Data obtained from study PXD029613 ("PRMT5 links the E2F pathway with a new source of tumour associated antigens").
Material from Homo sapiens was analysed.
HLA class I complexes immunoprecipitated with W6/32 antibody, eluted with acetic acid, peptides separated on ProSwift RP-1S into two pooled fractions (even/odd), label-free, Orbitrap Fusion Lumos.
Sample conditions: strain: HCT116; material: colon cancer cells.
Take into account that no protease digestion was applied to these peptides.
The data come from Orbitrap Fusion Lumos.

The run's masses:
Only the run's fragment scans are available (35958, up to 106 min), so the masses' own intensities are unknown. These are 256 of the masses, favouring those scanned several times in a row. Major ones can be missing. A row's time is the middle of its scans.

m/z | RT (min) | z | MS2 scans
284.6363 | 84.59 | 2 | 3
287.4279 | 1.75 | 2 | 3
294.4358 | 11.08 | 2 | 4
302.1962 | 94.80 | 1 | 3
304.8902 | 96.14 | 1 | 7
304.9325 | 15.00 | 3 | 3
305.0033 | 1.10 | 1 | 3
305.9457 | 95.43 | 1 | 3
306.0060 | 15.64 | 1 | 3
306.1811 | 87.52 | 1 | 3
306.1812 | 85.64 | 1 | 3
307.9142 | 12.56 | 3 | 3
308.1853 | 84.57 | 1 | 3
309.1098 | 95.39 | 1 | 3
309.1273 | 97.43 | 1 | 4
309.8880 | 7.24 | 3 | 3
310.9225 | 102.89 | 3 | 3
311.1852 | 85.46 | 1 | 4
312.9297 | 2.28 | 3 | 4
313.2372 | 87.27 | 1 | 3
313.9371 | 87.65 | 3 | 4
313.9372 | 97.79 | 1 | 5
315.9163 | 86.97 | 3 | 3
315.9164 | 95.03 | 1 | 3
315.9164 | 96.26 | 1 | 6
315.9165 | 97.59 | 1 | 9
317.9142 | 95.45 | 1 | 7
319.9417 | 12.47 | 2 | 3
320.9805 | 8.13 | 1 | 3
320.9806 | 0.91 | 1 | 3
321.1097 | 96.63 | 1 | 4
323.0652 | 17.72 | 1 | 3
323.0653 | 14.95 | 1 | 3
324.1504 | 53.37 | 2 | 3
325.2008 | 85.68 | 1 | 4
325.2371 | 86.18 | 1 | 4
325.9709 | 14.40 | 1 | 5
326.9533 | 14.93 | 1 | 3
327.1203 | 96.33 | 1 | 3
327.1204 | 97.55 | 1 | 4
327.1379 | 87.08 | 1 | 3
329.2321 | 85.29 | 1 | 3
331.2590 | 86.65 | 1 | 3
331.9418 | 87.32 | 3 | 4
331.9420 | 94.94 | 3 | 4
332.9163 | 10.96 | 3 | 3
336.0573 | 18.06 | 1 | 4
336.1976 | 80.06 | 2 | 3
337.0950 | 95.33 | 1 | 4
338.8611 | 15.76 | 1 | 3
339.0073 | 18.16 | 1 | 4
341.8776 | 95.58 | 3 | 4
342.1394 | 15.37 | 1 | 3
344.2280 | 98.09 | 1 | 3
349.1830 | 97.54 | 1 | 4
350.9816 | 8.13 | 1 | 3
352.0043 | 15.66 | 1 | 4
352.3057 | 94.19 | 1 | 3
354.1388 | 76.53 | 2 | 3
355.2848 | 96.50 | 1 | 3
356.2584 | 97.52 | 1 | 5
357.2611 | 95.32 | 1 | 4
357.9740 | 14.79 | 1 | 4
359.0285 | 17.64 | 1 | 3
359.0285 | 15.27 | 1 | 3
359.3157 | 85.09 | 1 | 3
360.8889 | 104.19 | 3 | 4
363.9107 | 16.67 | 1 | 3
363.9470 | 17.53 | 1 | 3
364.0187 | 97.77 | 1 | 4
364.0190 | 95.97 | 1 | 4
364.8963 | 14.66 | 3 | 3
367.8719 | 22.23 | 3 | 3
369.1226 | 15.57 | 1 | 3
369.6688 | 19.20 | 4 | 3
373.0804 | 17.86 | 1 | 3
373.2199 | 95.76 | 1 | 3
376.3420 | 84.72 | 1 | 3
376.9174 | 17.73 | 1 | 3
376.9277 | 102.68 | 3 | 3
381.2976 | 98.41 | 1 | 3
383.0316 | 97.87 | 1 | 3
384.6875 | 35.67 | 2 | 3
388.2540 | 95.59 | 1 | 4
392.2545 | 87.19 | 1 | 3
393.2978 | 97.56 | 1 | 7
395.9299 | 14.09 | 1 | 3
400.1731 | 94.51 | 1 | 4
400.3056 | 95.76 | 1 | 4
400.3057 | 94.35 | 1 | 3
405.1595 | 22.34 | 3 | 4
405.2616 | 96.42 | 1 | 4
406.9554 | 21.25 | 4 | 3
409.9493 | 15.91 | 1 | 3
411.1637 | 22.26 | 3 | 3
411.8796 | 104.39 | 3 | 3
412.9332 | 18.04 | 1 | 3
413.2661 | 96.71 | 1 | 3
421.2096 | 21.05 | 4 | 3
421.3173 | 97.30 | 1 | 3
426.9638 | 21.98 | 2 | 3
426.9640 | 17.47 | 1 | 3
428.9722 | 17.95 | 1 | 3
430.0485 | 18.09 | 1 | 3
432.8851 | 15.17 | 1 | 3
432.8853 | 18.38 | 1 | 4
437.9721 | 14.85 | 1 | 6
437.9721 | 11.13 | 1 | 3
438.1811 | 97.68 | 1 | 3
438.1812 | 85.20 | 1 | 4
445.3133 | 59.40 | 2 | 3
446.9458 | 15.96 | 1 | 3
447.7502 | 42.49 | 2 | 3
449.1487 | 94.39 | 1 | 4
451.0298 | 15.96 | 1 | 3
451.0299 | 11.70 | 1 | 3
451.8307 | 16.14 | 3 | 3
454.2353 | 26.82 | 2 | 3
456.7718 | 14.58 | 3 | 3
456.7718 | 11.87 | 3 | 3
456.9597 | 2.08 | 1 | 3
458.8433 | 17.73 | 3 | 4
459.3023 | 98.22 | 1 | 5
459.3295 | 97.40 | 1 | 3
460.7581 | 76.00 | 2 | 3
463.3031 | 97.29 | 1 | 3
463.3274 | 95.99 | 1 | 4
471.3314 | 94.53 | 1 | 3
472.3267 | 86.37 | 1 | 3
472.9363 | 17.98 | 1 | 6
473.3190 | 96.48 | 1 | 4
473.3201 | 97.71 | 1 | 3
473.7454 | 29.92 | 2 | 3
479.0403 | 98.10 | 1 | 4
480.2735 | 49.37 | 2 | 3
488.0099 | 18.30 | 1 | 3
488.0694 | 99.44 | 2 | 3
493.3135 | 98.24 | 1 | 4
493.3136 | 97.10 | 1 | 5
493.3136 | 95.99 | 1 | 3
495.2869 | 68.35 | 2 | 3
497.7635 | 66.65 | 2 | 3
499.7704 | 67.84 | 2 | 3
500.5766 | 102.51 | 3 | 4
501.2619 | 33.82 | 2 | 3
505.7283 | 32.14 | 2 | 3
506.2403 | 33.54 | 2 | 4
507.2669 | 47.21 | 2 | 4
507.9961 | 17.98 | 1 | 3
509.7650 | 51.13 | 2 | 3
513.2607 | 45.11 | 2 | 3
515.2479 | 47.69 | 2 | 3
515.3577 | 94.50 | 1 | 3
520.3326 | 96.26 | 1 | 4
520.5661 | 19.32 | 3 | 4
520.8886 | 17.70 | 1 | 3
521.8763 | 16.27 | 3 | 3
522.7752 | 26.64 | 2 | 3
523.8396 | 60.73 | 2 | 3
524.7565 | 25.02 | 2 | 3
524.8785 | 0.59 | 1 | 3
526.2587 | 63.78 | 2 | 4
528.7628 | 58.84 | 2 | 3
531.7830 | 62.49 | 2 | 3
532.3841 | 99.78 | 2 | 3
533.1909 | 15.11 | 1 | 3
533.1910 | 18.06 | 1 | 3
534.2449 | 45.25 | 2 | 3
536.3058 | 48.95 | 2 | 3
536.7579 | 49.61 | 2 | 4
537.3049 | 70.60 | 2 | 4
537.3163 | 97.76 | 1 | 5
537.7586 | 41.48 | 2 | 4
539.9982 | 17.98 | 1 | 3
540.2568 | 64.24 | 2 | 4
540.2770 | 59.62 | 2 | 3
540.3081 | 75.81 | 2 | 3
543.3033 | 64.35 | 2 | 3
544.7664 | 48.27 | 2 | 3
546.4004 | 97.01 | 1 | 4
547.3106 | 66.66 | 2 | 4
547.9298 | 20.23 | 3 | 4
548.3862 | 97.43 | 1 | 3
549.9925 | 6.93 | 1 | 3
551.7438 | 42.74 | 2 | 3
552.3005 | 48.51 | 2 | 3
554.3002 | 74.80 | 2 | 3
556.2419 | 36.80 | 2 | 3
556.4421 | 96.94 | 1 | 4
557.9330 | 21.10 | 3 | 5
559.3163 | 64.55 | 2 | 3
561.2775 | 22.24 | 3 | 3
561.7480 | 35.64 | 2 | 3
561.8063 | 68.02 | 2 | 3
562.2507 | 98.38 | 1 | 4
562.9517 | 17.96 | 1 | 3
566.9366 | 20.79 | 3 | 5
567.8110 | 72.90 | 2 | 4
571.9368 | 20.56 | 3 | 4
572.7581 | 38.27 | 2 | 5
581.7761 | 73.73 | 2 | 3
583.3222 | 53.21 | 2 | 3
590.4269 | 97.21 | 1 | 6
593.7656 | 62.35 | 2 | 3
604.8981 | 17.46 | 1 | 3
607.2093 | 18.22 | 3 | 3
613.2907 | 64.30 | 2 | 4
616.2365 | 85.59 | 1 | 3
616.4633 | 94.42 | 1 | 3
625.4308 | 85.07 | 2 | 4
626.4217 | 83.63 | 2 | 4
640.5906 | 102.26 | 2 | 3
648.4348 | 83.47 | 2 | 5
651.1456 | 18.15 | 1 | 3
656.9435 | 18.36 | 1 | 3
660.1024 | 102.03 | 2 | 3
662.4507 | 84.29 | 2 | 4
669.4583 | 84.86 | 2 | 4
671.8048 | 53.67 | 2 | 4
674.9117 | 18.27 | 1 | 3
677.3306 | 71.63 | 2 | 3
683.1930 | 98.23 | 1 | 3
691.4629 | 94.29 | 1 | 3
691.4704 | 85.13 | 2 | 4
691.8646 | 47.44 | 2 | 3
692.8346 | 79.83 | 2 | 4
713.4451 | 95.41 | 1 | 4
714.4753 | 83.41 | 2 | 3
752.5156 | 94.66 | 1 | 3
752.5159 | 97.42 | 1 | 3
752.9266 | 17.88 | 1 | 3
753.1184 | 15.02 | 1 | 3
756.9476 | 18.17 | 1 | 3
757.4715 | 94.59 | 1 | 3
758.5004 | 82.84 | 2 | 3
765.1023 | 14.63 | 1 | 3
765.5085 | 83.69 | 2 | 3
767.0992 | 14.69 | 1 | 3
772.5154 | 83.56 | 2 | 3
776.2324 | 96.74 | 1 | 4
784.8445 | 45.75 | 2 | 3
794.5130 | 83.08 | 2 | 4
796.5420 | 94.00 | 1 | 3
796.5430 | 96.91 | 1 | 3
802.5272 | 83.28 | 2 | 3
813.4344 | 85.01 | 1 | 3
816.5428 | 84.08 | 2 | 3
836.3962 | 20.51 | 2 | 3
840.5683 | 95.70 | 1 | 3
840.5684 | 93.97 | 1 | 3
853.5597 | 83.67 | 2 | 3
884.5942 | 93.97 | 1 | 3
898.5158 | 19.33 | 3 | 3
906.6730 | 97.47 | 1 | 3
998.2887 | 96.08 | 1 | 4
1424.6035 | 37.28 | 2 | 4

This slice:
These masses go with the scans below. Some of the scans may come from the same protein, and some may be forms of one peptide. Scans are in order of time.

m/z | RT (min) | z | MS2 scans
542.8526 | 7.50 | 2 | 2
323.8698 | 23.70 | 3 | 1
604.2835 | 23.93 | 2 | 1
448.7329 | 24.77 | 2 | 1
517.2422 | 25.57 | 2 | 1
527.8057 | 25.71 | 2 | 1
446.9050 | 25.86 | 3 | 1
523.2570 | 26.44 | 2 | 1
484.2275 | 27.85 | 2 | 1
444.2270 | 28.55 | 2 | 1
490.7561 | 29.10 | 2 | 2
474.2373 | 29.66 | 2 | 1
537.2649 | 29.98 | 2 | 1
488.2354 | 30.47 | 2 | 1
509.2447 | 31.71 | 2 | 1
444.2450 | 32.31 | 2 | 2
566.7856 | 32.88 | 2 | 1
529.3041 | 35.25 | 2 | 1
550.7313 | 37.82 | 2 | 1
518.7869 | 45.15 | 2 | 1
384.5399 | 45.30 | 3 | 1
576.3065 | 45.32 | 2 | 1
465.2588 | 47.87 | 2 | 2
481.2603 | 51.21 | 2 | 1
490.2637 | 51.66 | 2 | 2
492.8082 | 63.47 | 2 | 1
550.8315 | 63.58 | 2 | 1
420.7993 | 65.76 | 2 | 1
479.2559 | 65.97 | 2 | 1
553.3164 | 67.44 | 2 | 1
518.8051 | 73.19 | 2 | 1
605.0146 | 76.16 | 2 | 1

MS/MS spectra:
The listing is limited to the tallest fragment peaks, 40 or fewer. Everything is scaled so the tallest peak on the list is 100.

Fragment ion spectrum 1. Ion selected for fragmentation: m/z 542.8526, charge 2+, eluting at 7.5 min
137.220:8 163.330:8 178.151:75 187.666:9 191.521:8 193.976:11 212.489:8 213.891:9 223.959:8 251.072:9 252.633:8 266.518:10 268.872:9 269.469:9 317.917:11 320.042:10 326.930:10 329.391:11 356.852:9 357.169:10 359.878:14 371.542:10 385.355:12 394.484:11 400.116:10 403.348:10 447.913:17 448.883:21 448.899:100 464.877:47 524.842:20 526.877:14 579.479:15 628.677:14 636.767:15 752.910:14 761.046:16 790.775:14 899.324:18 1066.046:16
Suggested sequence: unassigned

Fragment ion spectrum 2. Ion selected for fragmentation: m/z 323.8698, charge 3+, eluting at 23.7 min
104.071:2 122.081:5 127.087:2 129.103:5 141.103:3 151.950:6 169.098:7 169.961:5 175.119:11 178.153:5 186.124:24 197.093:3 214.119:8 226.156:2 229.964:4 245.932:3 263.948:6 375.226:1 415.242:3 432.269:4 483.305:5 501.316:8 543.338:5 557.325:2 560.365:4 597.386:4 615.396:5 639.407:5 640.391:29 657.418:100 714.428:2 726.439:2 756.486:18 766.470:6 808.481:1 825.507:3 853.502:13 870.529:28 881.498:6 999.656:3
Suggested sequence: VNVPKTRR
Reliability: 99%
Source protein: Large ribosomal subunit protein eL42 (RPL36A, P83881) (or a close relative)
Annotated peaks:
  657.42 y5
  640.39 y5-17
  870.53 y7
  186.12 a2
  756.49 y6
  853.50 y7-17
  175.12 y1
  214.12 b2
  639.41 y5-18
  543.34 y4-17
  483.31 internal PKTR
  560.37 y4
  432.27 y3
  415.24 y3-17
  197.09 b2-17
  226.16 internal PK

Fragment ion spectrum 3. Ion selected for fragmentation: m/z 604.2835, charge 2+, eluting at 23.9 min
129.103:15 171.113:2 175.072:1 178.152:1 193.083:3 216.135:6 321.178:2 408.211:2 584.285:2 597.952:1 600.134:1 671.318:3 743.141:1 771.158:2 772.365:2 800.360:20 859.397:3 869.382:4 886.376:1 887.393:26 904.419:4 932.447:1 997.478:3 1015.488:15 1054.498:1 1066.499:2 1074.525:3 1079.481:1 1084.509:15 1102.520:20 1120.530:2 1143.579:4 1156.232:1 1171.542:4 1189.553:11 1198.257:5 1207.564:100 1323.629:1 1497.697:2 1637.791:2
Suggested sequence: RYYTSESKSS
Reliability: 99%
Source protein: Cytochrome b5 type B (CYB5B, O43169)
Annotated peaks:
  1207.56 precursor
  887.39 b7
  800.36 b6
  1102.52 b9
  1015.49 b8
  1084.51 b9-18
  869.38 b7-18
  859.40 a7
  997.48 b8-18
  1074.53 a9
  193.08 y2
  671.32 b5
  772.37 a6
  321.18 y3
  584.29 b4
  408.21 y4
  175.07 y2-18

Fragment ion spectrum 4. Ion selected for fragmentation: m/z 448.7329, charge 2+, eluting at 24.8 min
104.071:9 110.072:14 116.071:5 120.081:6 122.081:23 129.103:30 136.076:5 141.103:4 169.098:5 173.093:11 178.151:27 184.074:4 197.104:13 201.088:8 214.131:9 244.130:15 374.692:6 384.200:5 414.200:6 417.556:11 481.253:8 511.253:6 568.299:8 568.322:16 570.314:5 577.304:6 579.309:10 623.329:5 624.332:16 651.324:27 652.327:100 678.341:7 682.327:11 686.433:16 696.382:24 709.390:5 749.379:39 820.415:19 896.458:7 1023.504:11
Suggested sequence: unassigned

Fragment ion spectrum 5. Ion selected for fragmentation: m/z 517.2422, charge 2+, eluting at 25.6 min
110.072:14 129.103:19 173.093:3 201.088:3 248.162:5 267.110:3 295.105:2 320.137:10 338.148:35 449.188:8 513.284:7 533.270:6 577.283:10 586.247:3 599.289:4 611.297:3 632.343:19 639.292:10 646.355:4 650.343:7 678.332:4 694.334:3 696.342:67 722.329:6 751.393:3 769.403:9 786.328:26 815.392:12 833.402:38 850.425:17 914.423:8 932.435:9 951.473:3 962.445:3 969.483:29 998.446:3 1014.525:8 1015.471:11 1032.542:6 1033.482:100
Suggested sequence: AEHPGFM[Oxidation]KT
Reliability: 99%
Source protein: CCR4-NOT transcription complex subunit 10 (CNOT10, Q9H9A5)
Annotated peaks:
  1033.48 precursor
  696.34 y6
  833.40 y7
  338.15 b3
  786.33 b7
  632.34 y6-64
  850.43 b8-64
  110.07 Imm-H
  815.39 y7-18
  577.28 internal PGFM[Oxidation]K
  320.14 b3-18
  639.29 b6
  769.40 y7-64
  914.42 b8
  449.19 internal PGFM[Oxidation]
  722.33 b7-64
  248.16 y2
  599.29 y5
  678.33 y6-18
  611.30 a6
  173.09 a2
  201.09 b2
  267.11 internal EH
  962.45 y8

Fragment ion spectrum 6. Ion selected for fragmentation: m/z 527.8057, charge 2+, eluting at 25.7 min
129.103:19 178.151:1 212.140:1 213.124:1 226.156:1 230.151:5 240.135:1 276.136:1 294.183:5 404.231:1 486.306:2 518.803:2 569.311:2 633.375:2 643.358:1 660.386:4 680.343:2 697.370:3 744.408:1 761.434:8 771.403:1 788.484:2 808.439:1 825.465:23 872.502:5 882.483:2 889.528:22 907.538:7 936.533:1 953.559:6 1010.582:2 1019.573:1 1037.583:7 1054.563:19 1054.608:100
Suggested sequence: TKKQFQKF
Reliability: 99%
Source protein: Small ribosomal subunit protein uS17 (RPS11, P62280)
Annotated peaks:
  1054.61 precursor
  825.47 y6
  889.53 b7
  761.43 b6
  953.56 y7
  294.18 y2
  230.15 b2
  872.50 b7-17
  697.37 y5
  518.80 precursor-18^2
  633.38 b5
  569.31 y4
  486.31 b4
  680.34 y5-17
  744.41 b6-17
  212.14 b2-18
  404.23 y3-18
  936.53 y7-17
  808.44 y6-17
  213.12 b2-17

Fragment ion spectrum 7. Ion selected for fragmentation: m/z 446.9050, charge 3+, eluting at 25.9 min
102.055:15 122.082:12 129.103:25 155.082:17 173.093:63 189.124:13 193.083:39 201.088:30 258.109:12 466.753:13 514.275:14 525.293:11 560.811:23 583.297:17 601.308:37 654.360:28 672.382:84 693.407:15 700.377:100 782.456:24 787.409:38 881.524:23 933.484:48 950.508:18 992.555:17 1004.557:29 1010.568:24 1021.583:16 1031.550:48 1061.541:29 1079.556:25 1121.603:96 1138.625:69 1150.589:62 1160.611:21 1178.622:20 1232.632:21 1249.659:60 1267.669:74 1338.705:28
Suggested sequence: AEQEVKKAEHVA
Reliability: 99%
Source protein: ATPase MORC2 (MORC2, Q9Y6X9)
Annotated peaks:
  1121.60 y10-17
  1267.67 y11
  1138.63 y10
  173.09 a2
  1150.59 b10
  1249.66 b11
  201.09 b2
  654.36 y6
  1338.71 precursor
  782.46 y7
  1010.57 y9
  881.52 y8
  560.81 y10-18^2
  1232.63 b11-17
  992.56 y9-18
  102.06 Imm-E
  189.12 y2
  258.11 internal EQ

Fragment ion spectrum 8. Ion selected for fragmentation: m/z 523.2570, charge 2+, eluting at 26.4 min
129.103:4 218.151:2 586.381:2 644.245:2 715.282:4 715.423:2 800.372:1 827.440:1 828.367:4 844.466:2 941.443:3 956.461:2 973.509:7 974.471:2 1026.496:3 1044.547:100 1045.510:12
Suggested sequence: [Gln->pyro-Glu]-QEHEHALKA
Reliability: 90%
Source protein: RNA-binding protein 28 (RBM28, Q9NW13)
Annotated peaks:
  1045.51 precursor
  715.28 b6
  828.37 b7
  956.46 b8
  218.15 y2
  644.25 b5
  800.37 a7
Likely co-fragmented peptide: AEEERRIAA/2 at m/z 522.78, with y5 586.38, y6 715.42, y7 844.47, y8 973.51

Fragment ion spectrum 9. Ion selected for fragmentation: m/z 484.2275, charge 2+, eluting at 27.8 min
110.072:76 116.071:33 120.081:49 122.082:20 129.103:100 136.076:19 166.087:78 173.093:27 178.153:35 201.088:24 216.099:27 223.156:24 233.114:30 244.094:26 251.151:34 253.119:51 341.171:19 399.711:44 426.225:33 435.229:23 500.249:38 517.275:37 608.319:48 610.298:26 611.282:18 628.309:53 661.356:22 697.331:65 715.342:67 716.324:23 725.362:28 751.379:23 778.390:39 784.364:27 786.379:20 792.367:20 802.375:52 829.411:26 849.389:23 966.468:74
Suggested sequence: KADGQQSSF
Reliability: 99%
Source protein: Sterol regulatory element-binding protein 2 (SREBF2, Q12772)
Annotated peaks:
  166.09 y1
  715.34 b7
  697.33 b7-18
  628.31 b6
  802.38 b8
  253.12 y2
  120.08 Imm-F
  500.25 b5
  784.36 b8-18
  610.30 b6-18
  244.09 internal ADG
  611.28 b6-17
Likely co-fragmented peptide: HLTDTSHGV/2 at m/z 483.74, with b2 251.15, y7 716.32, b7 792.37, y8 829.41, b8 849.39

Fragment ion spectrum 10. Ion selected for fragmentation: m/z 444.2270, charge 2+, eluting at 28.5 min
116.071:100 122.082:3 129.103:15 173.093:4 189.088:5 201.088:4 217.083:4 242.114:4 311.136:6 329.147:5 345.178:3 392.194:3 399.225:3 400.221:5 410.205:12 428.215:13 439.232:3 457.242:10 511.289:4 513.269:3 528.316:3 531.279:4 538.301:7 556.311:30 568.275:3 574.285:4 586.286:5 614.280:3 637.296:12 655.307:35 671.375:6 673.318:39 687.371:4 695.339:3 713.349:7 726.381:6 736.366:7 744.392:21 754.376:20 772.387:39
Suggested sequence: SEKPGSSVP
Reliability: 99%
Source protein: Nuclear pore complex protein Nup153 (NUP153, P49790)
Annotated peaks:
  116.07 y1
  673.32 b7
  772.39 b8
  655.31 b7-18
  744.39 a8
  754.38 b8-18
  428.22 y5-18
  671.38 y7
  329.15 internal PGSS
  586.29 b6
  189.09 a2
  242.11 internal PGS
  217.08 b2
  345.18 b3
  568.28 b6-18

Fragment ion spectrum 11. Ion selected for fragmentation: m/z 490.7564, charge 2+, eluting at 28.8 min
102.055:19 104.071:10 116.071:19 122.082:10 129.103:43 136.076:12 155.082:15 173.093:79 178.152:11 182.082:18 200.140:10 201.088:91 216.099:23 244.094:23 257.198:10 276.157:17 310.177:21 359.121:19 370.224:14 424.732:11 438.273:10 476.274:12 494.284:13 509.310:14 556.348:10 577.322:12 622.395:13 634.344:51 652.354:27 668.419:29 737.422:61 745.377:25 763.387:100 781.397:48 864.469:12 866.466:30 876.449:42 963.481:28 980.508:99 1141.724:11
Suggested sequence: NEDLAKKY
Reliability: 99%
Source protein: SNF-related serine/threonine-protein kinase (SNRK, Q9NRH2)
Annotated peaks:
  980.51 precursor
  737.42 y6
  866.47 y7
  244.09 b2
  216.10 a2
  310.18 y2
  359.12 b3
  102.06 Imm-E
  182.08 y1
  509.31 y4
  622.40 y5
  136.08 Imm-Y
  424.73 y7-18^2
  438.27 y3

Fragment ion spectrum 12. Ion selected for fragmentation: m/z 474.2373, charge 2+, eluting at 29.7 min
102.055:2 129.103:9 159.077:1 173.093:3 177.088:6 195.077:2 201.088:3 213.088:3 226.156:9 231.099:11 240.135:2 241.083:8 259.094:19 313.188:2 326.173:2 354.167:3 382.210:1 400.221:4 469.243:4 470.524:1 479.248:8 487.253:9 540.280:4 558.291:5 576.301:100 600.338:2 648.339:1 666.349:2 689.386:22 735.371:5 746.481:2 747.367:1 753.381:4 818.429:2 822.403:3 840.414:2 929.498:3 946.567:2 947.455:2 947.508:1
Suggested sequence: EELPKSSSA
Reliability: 99%
Source protein: Nuclear pore complex protein Nup153 (NUP153, P49790)
Annotated peaks:
  576.30 y6
  689.39 y7
  259.09 b2
  231.10 a2
  226.16 internal PK
  487.25 internal PKSSS
  241.08 b2-18
  479.25 y5
  177.09 y2
  558.29 y6-18
  753.38 b7-18
  400.22 internal PKSS
  354.17 b3-18
  313.19 internal PKS
  102.06 a1
  840.41 b8-18
  666.35 b6-18
  818.43 y8
  159.08 y2-18

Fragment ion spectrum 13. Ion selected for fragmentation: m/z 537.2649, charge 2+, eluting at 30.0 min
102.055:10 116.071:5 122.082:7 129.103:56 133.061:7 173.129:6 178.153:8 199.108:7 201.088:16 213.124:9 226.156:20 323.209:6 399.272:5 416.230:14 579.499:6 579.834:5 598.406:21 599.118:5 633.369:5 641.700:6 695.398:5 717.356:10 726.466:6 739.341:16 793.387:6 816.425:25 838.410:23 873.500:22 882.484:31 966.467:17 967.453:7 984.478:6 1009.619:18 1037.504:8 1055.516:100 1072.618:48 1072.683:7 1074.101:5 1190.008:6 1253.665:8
Suggested sequence: QEVERNVEA
Reliability: 90%
Source protein: E3 ubiquitin-protein ligase TRIM37 (TRIM37, O94972)
Annotated peaks:
  816.43 y7
  838.41 b7-17
  966.47 b8-18
  739.34 b6-17
  201.09 y2-18
  717.36 y6
  102.06 Imm-E
  967.45 b8-17
  984.48 b8

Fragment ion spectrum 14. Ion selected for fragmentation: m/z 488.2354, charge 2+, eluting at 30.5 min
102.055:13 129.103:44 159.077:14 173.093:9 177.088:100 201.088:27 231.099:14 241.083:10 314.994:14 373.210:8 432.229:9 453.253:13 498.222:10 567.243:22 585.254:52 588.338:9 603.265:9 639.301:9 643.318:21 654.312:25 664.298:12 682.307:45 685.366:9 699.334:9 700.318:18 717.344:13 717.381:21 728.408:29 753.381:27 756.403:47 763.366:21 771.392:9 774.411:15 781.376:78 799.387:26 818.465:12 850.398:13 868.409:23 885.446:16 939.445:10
Suggested sequence: EEEKSPVSA
Reliability: 99%
Source protein: Krueppel-like factor 10 (KLF10, Q13118)
Annotated peaks:
  177.09 y2
  781.38 b7-18
  585.25 b5-18
  682.31 b6-18
  799.39 b7
  868.41 b8-18
  717.38 y7
  700.32 b6
  159.08 y2-18
  231.10 a2
  102.06 a1
  498.22 b4-18
  241.08 b2-18
  771.39 a7
  588.34 y6
  603.27 b5
  373.21 y4

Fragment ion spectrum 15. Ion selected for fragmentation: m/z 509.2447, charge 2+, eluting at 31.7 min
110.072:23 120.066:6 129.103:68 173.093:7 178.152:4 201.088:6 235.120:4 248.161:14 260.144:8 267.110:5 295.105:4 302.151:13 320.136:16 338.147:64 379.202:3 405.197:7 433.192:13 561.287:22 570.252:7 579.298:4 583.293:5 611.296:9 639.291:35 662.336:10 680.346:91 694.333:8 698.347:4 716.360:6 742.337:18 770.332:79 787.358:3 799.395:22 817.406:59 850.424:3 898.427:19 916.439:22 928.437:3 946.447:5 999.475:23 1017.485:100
Compared with scan 5, this peptide measures about 16.00 Da lighter. The peaks in common include scan 5's b2, b3, b6 and y2. Moved by the same mass: that scan's b7 to 770.33, b8 to 898.43, y5 to 583.29, y6 to 680.35, y7 to 817.41.
Suggested sequence: AEHPGFMKT
Reliability: 99%
Source protein: CCR4-NOT transcription complex subunit 10 (CNOT10, Q9H9A5)
Annotated peaks:
  1017.49 precursor
  680.35 y6
  770.33 b7
  338.15 b3
  817.41 y7
  639.29 b6
  110.07 Imm-H
  561.29 internal PGFMK
  799.40 y7-18
  898.43 b8
  742.34 a7
  320.14 b3-18
  248.16 y2
  433.19 internal PGFM
  302.15 internal PGF
  662.34 y6-18
  611.30 a6
  260.14 internal MK
  173.09 a2
  120.07 y1
  201.09 b2
  946.45 y8
  267.11 internal EH
  583.29 y5
  235.12 internal HP
  928.44 y8-18
  379.20 y3

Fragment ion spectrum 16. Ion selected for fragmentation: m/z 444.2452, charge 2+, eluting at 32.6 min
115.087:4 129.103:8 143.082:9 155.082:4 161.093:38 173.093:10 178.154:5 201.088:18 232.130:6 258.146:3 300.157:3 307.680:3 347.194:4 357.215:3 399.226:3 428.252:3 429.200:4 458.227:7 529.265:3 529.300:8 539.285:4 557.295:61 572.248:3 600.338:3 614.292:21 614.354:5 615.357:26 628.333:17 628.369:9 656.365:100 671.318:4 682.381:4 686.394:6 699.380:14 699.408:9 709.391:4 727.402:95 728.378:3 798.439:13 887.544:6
Suggested sequence: KEEAVVAAA
Reliability: 99%
Source protein: RNA-binding protein 42 (RBM42, Q9BTD8)
Annotated peaks:
  656.37 b6
  727.40 b7
  557.30 b5
  161.09 y2
  201.09 internal EA
  798.44 b8
  173.09 internal EA-28
  143.08 y2-18
  628.37 a6
  699.41 a7
  529.30 a5
  458.23 b4
  232.13 y3
  709.39 b7-18
  429.20 internal EEAV
  539.29 b5-18
  399.23 internal EAVV
  300.16 internal EAV
  258.15 b2

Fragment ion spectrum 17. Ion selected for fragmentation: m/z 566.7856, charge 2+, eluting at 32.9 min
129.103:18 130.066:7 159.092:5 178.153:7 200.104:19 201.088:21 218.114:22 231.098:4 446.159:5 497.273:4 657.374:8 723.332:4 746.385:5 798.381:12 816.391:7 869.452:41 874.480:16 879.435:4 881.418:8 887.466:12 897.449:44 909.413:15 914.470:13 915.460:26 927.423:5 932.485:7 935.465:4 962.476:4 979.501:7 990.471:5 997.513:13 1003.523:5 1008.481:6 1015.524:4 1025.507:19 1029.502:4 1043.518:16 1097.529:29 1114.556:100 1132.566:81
Suggested sequence: EEKKDWVQA
Reliability: 99%
Source protein: FYVE, RhoGEF and PH domain-containing protein 1 (FGD1, P98174)
Annotated peaks:
  1132.57 precursor
  897.45 b7-18
  915.46 b7
  218.11 y2
  201.09 y2-17
  1025.51 b8-18
  200.10 y2-18
  874.48 y7
  1043.52 b8
  798.38 b6-18
  887.47 a7
  816.39 b6
  1003.52 y8
  746.39 y6
  159.09 Imm-W
  1015.52 a8
  231.10 a2
  497.27 b4-18

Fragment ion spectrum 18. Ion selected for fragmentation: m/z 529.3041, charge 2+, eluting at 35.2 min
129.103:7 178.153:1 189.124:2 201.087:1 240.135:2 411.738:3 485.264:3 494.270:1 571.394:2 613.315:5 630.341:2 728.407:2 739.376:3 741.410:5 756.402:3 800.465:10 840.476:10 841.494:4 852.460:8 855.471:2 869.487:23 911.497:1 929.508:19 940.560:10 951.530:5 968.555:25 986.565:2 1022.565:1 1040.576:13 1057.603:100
Suggested sequence: KENDRILVA
Reliability: 99%
Source protein: GTP-binding protein 10 (GTPBP10, A4D1E9)
Annotated peaks:
  1057.60 precursor
  968.56 b8
  869.49 b7
  929.51 y8
  800.47 y7
  940.56 a8
  852.46 b7-17
  951.53 b8-17
  841.49 a7
  756.40 b6
  739.38 b6-17
  189.12 y2
  240.14 b2-18
  728.41 a6
  571.39 y5
  911.50 y8-18

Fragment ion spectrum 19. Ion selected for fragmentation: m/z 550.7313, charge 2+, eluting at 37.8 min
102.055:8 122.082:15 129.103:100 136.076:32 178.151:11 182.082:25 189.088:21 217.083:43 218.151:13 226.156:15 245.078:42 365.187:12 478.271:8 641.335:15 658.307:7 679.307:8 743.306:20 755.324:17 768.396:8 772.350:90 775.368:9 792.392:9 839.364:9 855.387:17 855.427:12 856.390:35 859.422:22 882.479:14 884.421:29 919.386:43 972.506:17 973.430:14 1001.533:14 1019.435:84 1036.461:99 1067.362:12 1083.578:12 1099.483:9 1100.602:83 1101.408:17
Suggested sequence: DELKGDNM[Oxidation]Y
Reliability: 99%
Source protein: Ubiquitin carboxyl-terminal hydrolase 20 (USP20, Q9Y2K6) (or a close relative)
Annotated peaks:
  772.35 b7
  217.08 a2
  919.39 b8
  245.08 b2
  856.39 y7
  136.08 Imm-Y
  182.08 y1
  743.31 y6
  855.39 b8-64
  755.32 b7-17
  839.36 y7-17
  792.39 y7-64
  102.06 Imm-E
  679.31 y6-64
  658.31 b6

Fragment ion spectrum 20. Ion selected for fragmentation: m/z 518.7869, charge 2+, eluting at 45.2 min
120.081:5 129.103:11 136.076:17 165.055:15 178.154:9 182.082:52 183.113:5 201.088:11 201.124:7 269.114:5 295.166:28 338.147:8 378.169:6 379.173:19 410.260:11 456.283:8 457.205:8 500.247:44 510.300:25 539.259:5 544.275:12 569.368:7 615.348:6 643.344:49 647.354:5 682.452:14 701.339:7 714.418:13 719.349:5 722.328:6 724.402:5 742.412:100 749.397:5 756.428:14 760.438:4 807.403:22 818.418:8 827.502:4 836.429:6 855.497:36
Suggested sequence: ASQKEVVLY
Reliability: 99%
Source protein: Cytoplasmic tRNA 2-thiolation protein 1 (CTU1, Q7Z7A3)
Annotated peaks:
  742.41 b7
  182.08 y1
  643.34 b6
  855.50 b8
  295.17 y2
  136.08 Imm-Y
  714.42 a7
  544.28 b5
  456.28 internal KEVV
  615.35 a6
  724.40 b7-18
  827.50 a8

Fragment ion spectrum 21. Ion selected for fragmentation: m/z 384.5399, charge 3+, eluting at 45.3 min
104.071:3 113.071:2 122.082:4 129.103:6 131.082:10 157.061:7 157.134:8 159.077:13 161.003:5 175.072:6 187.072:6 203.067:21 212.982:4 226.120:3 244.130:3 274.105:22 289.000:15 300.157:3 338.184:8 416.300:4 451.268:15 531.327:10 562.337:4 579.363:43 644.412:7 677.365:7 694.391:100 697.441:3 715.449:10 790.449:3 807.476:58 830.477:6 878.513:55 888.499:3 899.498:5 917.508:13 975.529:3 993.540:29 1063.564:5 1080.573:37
Suggested sequence: ASDALDKIRY
Reliability: 99%
Source protein: Heat shock protein HSP 90-beta (HSP90AB1, P08238) (or a close relative)
Annotated peaks:
  694.39 y5
  807.48 y6
  878.51 y7
  579.36 y4
  1080.57 y9
  993.54 y8
  274.11 b3
  203.07 internal SD
  451.27 y3
  159.08 b2
  131.08 a2
  338.18 y2
  677.37 y5-17
  175.07 internal SD-28
  187.07 internal DA
  562.34 y4-17
  975.53 y8-18
  790.45 y6-17
  300.16 internal DAL
  244.13 internal DK

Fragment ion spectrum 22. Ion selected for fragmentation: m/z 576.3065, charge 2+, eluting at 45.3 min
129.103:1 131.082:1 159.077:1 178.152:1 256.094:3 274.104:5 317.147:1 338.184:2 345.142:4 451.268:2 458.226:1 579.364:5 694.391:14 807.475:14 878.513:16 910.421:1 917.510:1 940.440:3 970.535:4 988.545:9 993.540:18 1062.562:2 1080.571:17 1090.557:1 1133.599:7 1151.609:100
Same neutral mass as scan 21, in a different charge state and at about the same time. Shared peaks include that scan's y2, y3, y4, y5, y6, y7, y8 and y9.
Suggested sequence: ASDALDKIRY
Reliability: 99%
Source protein: Heat shock protein HSP 90-beta (HSP90AB1, P08238) (or a close relative)
Annotated peaks:
  1151.61 precursor
  993.54 y8
  1080.57 y9
  878.51 y7
  694.39 y5
  807.48 y6
  579.36 y4
  274.10 b3
  345.14 b4
  970.54 b9
  256.09 b3-18
  451.27 y3
  338.18 y2
  1062.56 y9-18
  159.08 b2
  317.15 a4
  131.08 a2
  458.23 b5

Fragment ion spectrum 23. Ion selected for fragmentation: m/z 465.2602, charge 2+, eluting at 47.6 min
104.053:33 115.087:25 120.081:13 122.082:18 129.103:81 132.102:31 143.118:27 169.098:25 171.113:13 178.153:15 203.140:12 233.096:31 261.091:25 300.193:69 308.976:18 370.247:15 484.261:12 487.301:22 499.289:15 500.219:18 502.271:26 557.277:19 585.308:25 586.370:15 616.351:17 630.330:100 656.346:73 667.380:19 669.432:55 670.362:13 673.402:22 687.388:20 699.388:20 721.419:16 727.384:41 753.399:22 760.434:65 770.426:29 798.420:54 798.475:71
Suggested sequence: MEKIQPAL
Reliability: 99%
Source protein: Prefoldin subunit 5 (PFDN5, Q99471)
Annotated peaks:
  630.33 b5
  798.48 y7
  300.19 y3
  669.43 y6
  798.42 b7
  727.38 b6
  104.05 Imm-M
  132.10 y1
  233.10 a2
  770.43 a7
  502.27 b4
  169.10 internal PA
  261.09 b2
  699.39 a6
  370.25 internal KIQ
  499.29 internal EKIQ
  484.26 b4-18
  203.14 y2

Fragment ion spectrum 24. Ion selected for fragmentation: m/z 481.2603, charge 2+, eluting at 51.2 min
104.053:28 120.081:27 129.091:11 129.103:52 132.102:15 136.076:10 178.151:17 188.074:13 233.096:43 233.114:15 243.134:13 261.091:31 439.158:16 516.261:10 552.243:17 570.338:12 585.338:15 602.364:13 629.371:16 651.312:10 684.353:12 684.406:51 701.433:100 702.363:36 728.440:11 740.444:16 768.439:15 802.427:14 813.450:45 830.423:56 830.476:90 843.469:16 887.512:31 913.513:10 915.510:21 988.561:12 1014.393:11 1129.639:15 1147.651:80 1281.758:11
Suggested sequence: MEVRVSQL
Reliability: 99%
Source protein: Core-binding factor subunit beta (CBFB, Q13951)
Annotated peaks:
  701.43 y6
  830.48 y7
  830.42 b7
  684.41 y6-17
  813.45 y7-17
  233.10 a2
  702.36 b6
  261.09 b2
  104.05 Imm-M
  585.34 y5-17
  132.10 y1
  802.43 a7
  602.36 y5
  243.13 y2-17
  684.35 b6-18
  516.26 b4

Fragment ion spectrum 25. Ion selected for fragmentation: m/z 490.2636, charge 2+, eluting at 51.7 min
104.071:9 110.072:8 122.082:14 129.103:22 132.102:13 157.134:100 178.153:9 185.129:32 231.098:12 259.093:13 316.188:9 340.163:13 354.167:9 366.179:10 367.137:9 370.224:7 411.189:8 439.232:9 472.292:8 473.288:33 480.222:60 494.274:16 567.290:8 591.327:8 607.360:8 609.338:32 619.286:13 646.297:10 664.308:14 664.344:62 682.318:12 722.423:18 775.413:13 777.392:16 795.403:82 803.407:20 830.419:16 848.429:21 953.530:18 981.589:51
Suggested sequence: AILDHNPSI
Reliability: 99%
Source protein: Rab11 family-interacting protein 4 (RAB11FIP4, Q86YS3)
Annotated peaks:
  157.13 a2
  795.40 y7
  664.34 b6
  480.22 internal LDHN
  185.13 b2
  848.43 b8
  830.42 b8-18
  777.39 y7-18
  664.31 y6-18
  132.10 y1
  682.32 y6
  366.18 internal LDH
  316.19 y3
  367.14 internal DHN
  110.07 Imm-H
  567.29 y5

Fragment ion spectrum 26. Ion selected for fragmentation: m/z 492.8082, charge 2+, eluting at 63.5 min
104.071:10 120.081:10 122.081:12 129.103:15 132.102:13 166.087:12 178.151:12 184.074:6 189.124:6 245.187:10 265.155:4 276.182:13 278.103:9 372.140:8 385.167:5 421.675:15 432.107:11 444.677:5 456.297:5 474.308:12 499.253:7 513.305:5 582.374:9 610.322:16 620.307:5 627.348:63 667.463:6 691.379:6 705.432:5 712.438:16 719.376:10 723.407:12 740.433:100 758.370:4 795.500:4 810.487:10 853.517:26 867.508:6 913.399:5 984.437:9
Suggested sequence: KLAEANLLL
Reliability: 95%
Source protein: snRNA-activating protein complex subunit 4 (SNAPC4, Q5SXM2)
Annotated peaks:
  740.43 b7
  627.35 b6
  853.52 b8
  712.44 a7
  610.32 b6-17
  132.10 y1
  723.41 b7-17
  245.19 y2
  513.31 b5

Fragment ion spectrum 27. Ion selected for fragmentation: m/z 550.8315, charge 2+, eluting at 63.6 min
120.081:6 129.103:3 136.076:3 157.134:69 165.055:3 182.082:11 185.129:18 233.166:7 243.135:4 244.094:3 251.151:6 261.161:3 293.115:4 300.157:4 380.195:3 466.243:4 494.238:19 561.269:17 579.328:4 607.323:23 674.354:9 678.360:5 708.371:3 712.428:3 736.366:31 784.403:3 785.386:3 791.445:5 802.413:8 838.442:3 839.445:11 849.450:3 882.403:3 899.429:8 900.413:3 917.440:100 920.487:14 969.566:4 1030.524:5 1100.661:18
Suggested sequence: KVLELEKEI
Reliability: 35%
Alternatives: KLEDKILEL 10%; LWRKQKEL 10%; KLDEILKEI 5%
Annotated peaks (first sequence):
  1100.66 precursor
  243.14 y2-18
  969.57 b8
  712.43 b6

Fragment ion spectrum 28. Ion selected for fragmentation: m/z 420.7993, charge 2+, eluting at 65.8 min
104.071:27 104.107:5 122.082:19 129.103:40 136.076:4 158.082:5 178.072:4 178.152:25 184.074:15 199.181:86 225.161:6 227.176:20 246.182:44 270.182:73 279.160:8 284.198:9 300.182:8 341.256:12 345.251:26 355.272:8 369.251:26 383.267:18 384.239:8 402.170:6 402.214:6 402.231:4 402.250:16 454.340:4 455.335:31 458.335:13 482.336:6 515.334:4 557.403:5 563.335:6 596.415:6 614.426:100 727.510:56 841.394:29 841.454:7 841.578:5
Suggested sequence: ILGVIVKV
Reliability: 99%
Source protein: Lecithin retinol acyltransferase (LRAT, O95237)
Annotated peaks:
  614.43 y6
  199.18 a2
  270.18 internal LGV
  727.51 y7
  246.18 y2
  369.25 internal GVIV
  345.25 y3
  227.18 b2
  383.27 b4
  458.34 y4
  341.26 internal IVK
  284.20 b3
  355.27 a4
  557.40 y5

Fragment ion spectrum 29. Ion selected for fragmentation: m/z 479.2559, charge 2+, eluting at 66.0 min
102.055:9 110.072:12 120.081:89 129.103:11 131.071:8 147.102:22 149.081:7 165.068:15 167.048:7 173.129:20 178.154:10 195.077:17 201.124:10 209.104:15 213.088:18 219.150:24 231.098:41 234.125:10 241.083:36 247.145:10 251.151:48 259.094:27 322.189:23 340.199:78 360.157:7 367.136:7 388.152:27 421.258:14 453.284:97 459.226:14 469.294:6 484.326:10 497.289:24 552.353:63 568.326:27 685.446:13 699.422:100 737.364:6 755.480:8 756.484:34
Suggested sequence: EEFVIHAL
Reliability: 99%
Source protein: Neurobeachin-like protein 1 (NBEAL1, Q6ZS30)
Annotated peaks:
  699.42 y6
  453.28 y4
  120.08 Imm-F
  340.20 y3
  552.35 y5
  251.15 internal IH
  231.10 a2
  241.08 b2-18
  259.09 b2
  388.15 b3-18
  219.15 internal FV-28
  497.29 internal FVIH
  322.19 y3-18
  209.10 internal HA
  421.26 internal VIHA
  110.07 Imm-H
  247.15 internal FV
  102.06 a1
  737.36 b6-18

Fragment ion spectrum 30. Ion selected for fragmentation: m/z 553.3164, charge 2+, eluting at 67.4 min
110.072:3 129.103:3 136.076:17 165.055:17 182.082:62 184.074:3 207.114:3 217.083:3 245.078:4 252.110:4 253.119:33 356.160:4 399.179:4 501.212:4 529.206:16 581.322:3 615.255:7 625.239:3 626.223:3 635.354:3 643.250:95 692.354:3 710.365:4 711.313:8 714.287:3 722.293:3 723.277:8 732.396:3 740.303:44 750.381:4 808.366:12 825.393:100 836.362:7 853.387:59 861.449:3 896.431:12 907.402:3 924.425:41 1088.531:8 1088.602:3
Suggested sequence: KLDDFIKNL
Reliability: 40%
Alternatives: IKPGTSFGISV 5%
Source protein: IQ motif and SEC7 domain-containing protein 2 (IQSEC2, Q5JU85), if the peptide is right
Annotated peaks (first sequence):
  732.40 b6

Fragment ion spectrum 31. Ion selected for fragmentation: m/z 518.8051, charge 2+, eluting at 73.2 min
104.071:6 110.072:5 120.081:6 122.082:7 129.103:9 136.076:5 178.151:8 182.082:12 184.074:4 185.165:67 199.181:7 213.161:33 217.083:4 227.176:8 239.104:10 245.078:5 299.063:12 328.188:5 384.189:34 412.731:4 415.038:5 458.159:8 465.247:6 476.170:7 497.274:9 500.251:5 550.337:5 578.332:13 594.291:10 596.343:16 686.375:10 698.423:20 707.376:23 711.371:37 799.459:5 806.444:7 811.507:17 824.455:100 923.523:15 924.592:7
Suggested sequence: LVIDVIHEV
Reliability: 99%
Source protein: Aminopeptidase RNPEPL1 (RNPEPL1, Q9HAU8)
Annotated peaks:
  824.46 y7
  185.17 a2
  711.37 y6
  384.19 y3
  213.16 b2
  596.34 y5
  923.52 y8
  578.33 y5-18
  497.27 y4
  806.44 y7-18
  465.25 internal DVIH
  110.07 Imm-H
  328.19 internal VID
  412.73 y7^2

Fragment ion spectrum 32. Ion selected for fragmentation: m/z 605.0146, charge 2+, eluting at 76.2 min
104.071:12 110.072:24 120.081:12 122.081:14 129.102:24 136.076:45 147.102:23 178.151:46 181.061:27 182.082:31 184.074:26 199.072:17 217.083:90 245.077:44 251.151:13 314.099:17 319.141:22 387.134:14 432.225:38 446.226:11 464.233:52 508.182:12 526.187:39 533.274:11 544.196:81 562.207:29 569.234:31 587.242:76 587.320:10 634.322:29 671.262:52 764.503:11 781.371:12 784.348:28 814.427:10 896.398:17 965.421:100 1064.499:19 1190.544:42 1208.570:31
Suggested sequence: no reliable match

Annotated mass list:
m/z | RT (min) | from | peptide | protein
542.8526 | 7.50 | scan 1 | not assigned | -
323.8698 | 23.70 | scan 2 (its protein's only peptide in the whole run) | VNVPKTRR | RPL36A (or a close relative) (rests on one peptide)
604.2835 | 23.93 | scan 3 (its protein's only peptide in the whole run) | RYYTSESKSS | CYB5B (rests on one peptide)
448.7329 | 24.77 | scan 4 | not assigned | -
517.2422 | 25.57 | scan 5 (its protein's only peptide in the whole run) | AEHPGFM[Oxidation]KT | CNOT10 (rests on one peptide)
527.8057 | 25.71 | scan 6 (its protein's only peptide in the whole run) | TKKQFQKF | RPS11 (rests on one peptide)
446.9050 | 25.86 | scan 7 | AEQEVKKAEHVA | MORC2
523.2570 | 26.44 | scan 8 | [Gln->pyro-Glu]-QEHEHALKA | RBM28
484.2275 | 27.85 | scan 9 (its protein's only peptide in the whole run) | KADGQQSSF | SREBF2 (rests on one peptide)
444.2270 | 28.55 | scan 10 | SEKPGSSVP | NUP153
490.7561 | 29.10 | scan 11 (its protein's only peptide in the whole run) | NEDLAKKY | SNRK (rests on one peptide)
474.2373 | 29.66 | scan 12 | EELPKSSSA | NUP153
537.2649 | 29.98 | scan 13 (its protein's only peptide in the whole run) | QEVERNVEA | TRIM37 (rests on one peptide)
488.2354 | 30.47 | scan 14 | EEEKSPVSA | KLF10
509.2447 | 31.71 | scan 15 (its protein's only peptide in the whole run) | AEHPGFMKT | CNOT10 (rests on one peptide)
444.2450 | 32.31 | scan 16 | KEEAVVAAA | RBM42
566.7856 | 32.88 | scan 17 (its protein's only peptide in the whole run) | EEKKDWVQA | FGD1 (rests on one peptide)
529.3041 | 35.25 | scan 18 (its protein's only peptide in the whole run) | KENDRILVA | GTPBP10 (rests on one peptide)
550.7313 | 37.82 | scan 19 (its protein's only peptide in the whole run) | DELKGDNM[Oxidation]Y | USP20 (or a close relative) (rests on one peptide)
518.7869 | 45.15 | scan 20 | ASQKEVVLY | CTU1
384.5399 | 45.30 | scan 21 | ASDALDKIRY | HSP90AB1 (or a close relative)
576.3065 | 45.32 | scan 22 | ASDALDKIRY | HSP90AB1 (or a close relative)
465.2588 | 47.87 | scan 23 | MEKIQPAL | PFDN5
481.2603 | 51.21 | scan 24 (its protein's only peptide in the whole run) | MEVRVSQL | CBFB (rests on one peptide)
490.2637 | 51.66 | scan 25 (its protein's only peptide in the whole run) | AILDHNPSI | RAB11FIP4 (rests on one peptide)
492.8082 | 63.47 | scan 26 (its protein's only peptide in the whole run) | KLAEANLLL | SNAPC4 (rests on one peptide)
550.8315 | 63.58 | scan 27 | KVLELEKEI (only a guess) | -
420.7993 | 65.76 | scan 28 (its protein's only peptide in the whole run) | ILGVIVKV | LRAT (rests on one peptide)
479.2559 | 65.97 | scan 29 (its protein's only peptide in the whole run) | EEFVIHAL | NBEAL1 (rests on one peptide)
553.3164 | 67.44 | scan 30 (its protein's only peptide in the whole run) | KLDDFIKNL (only a guess) | IQSEC2, if the peptide is right (rests on one peptide)
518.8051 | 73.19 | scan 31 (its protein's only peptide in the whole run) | LVIDVIHEV | RNPEPL1 (rests on one peptide)
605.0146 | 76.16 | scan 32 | not assigned | -

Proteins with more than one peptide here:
- Scans 10 and 12: 2 peptides of Nuclear pore complex protein Nup153 (NUP153, P49790). These scans cover residues 818-826 and 1012-1020 of its 1475 residues.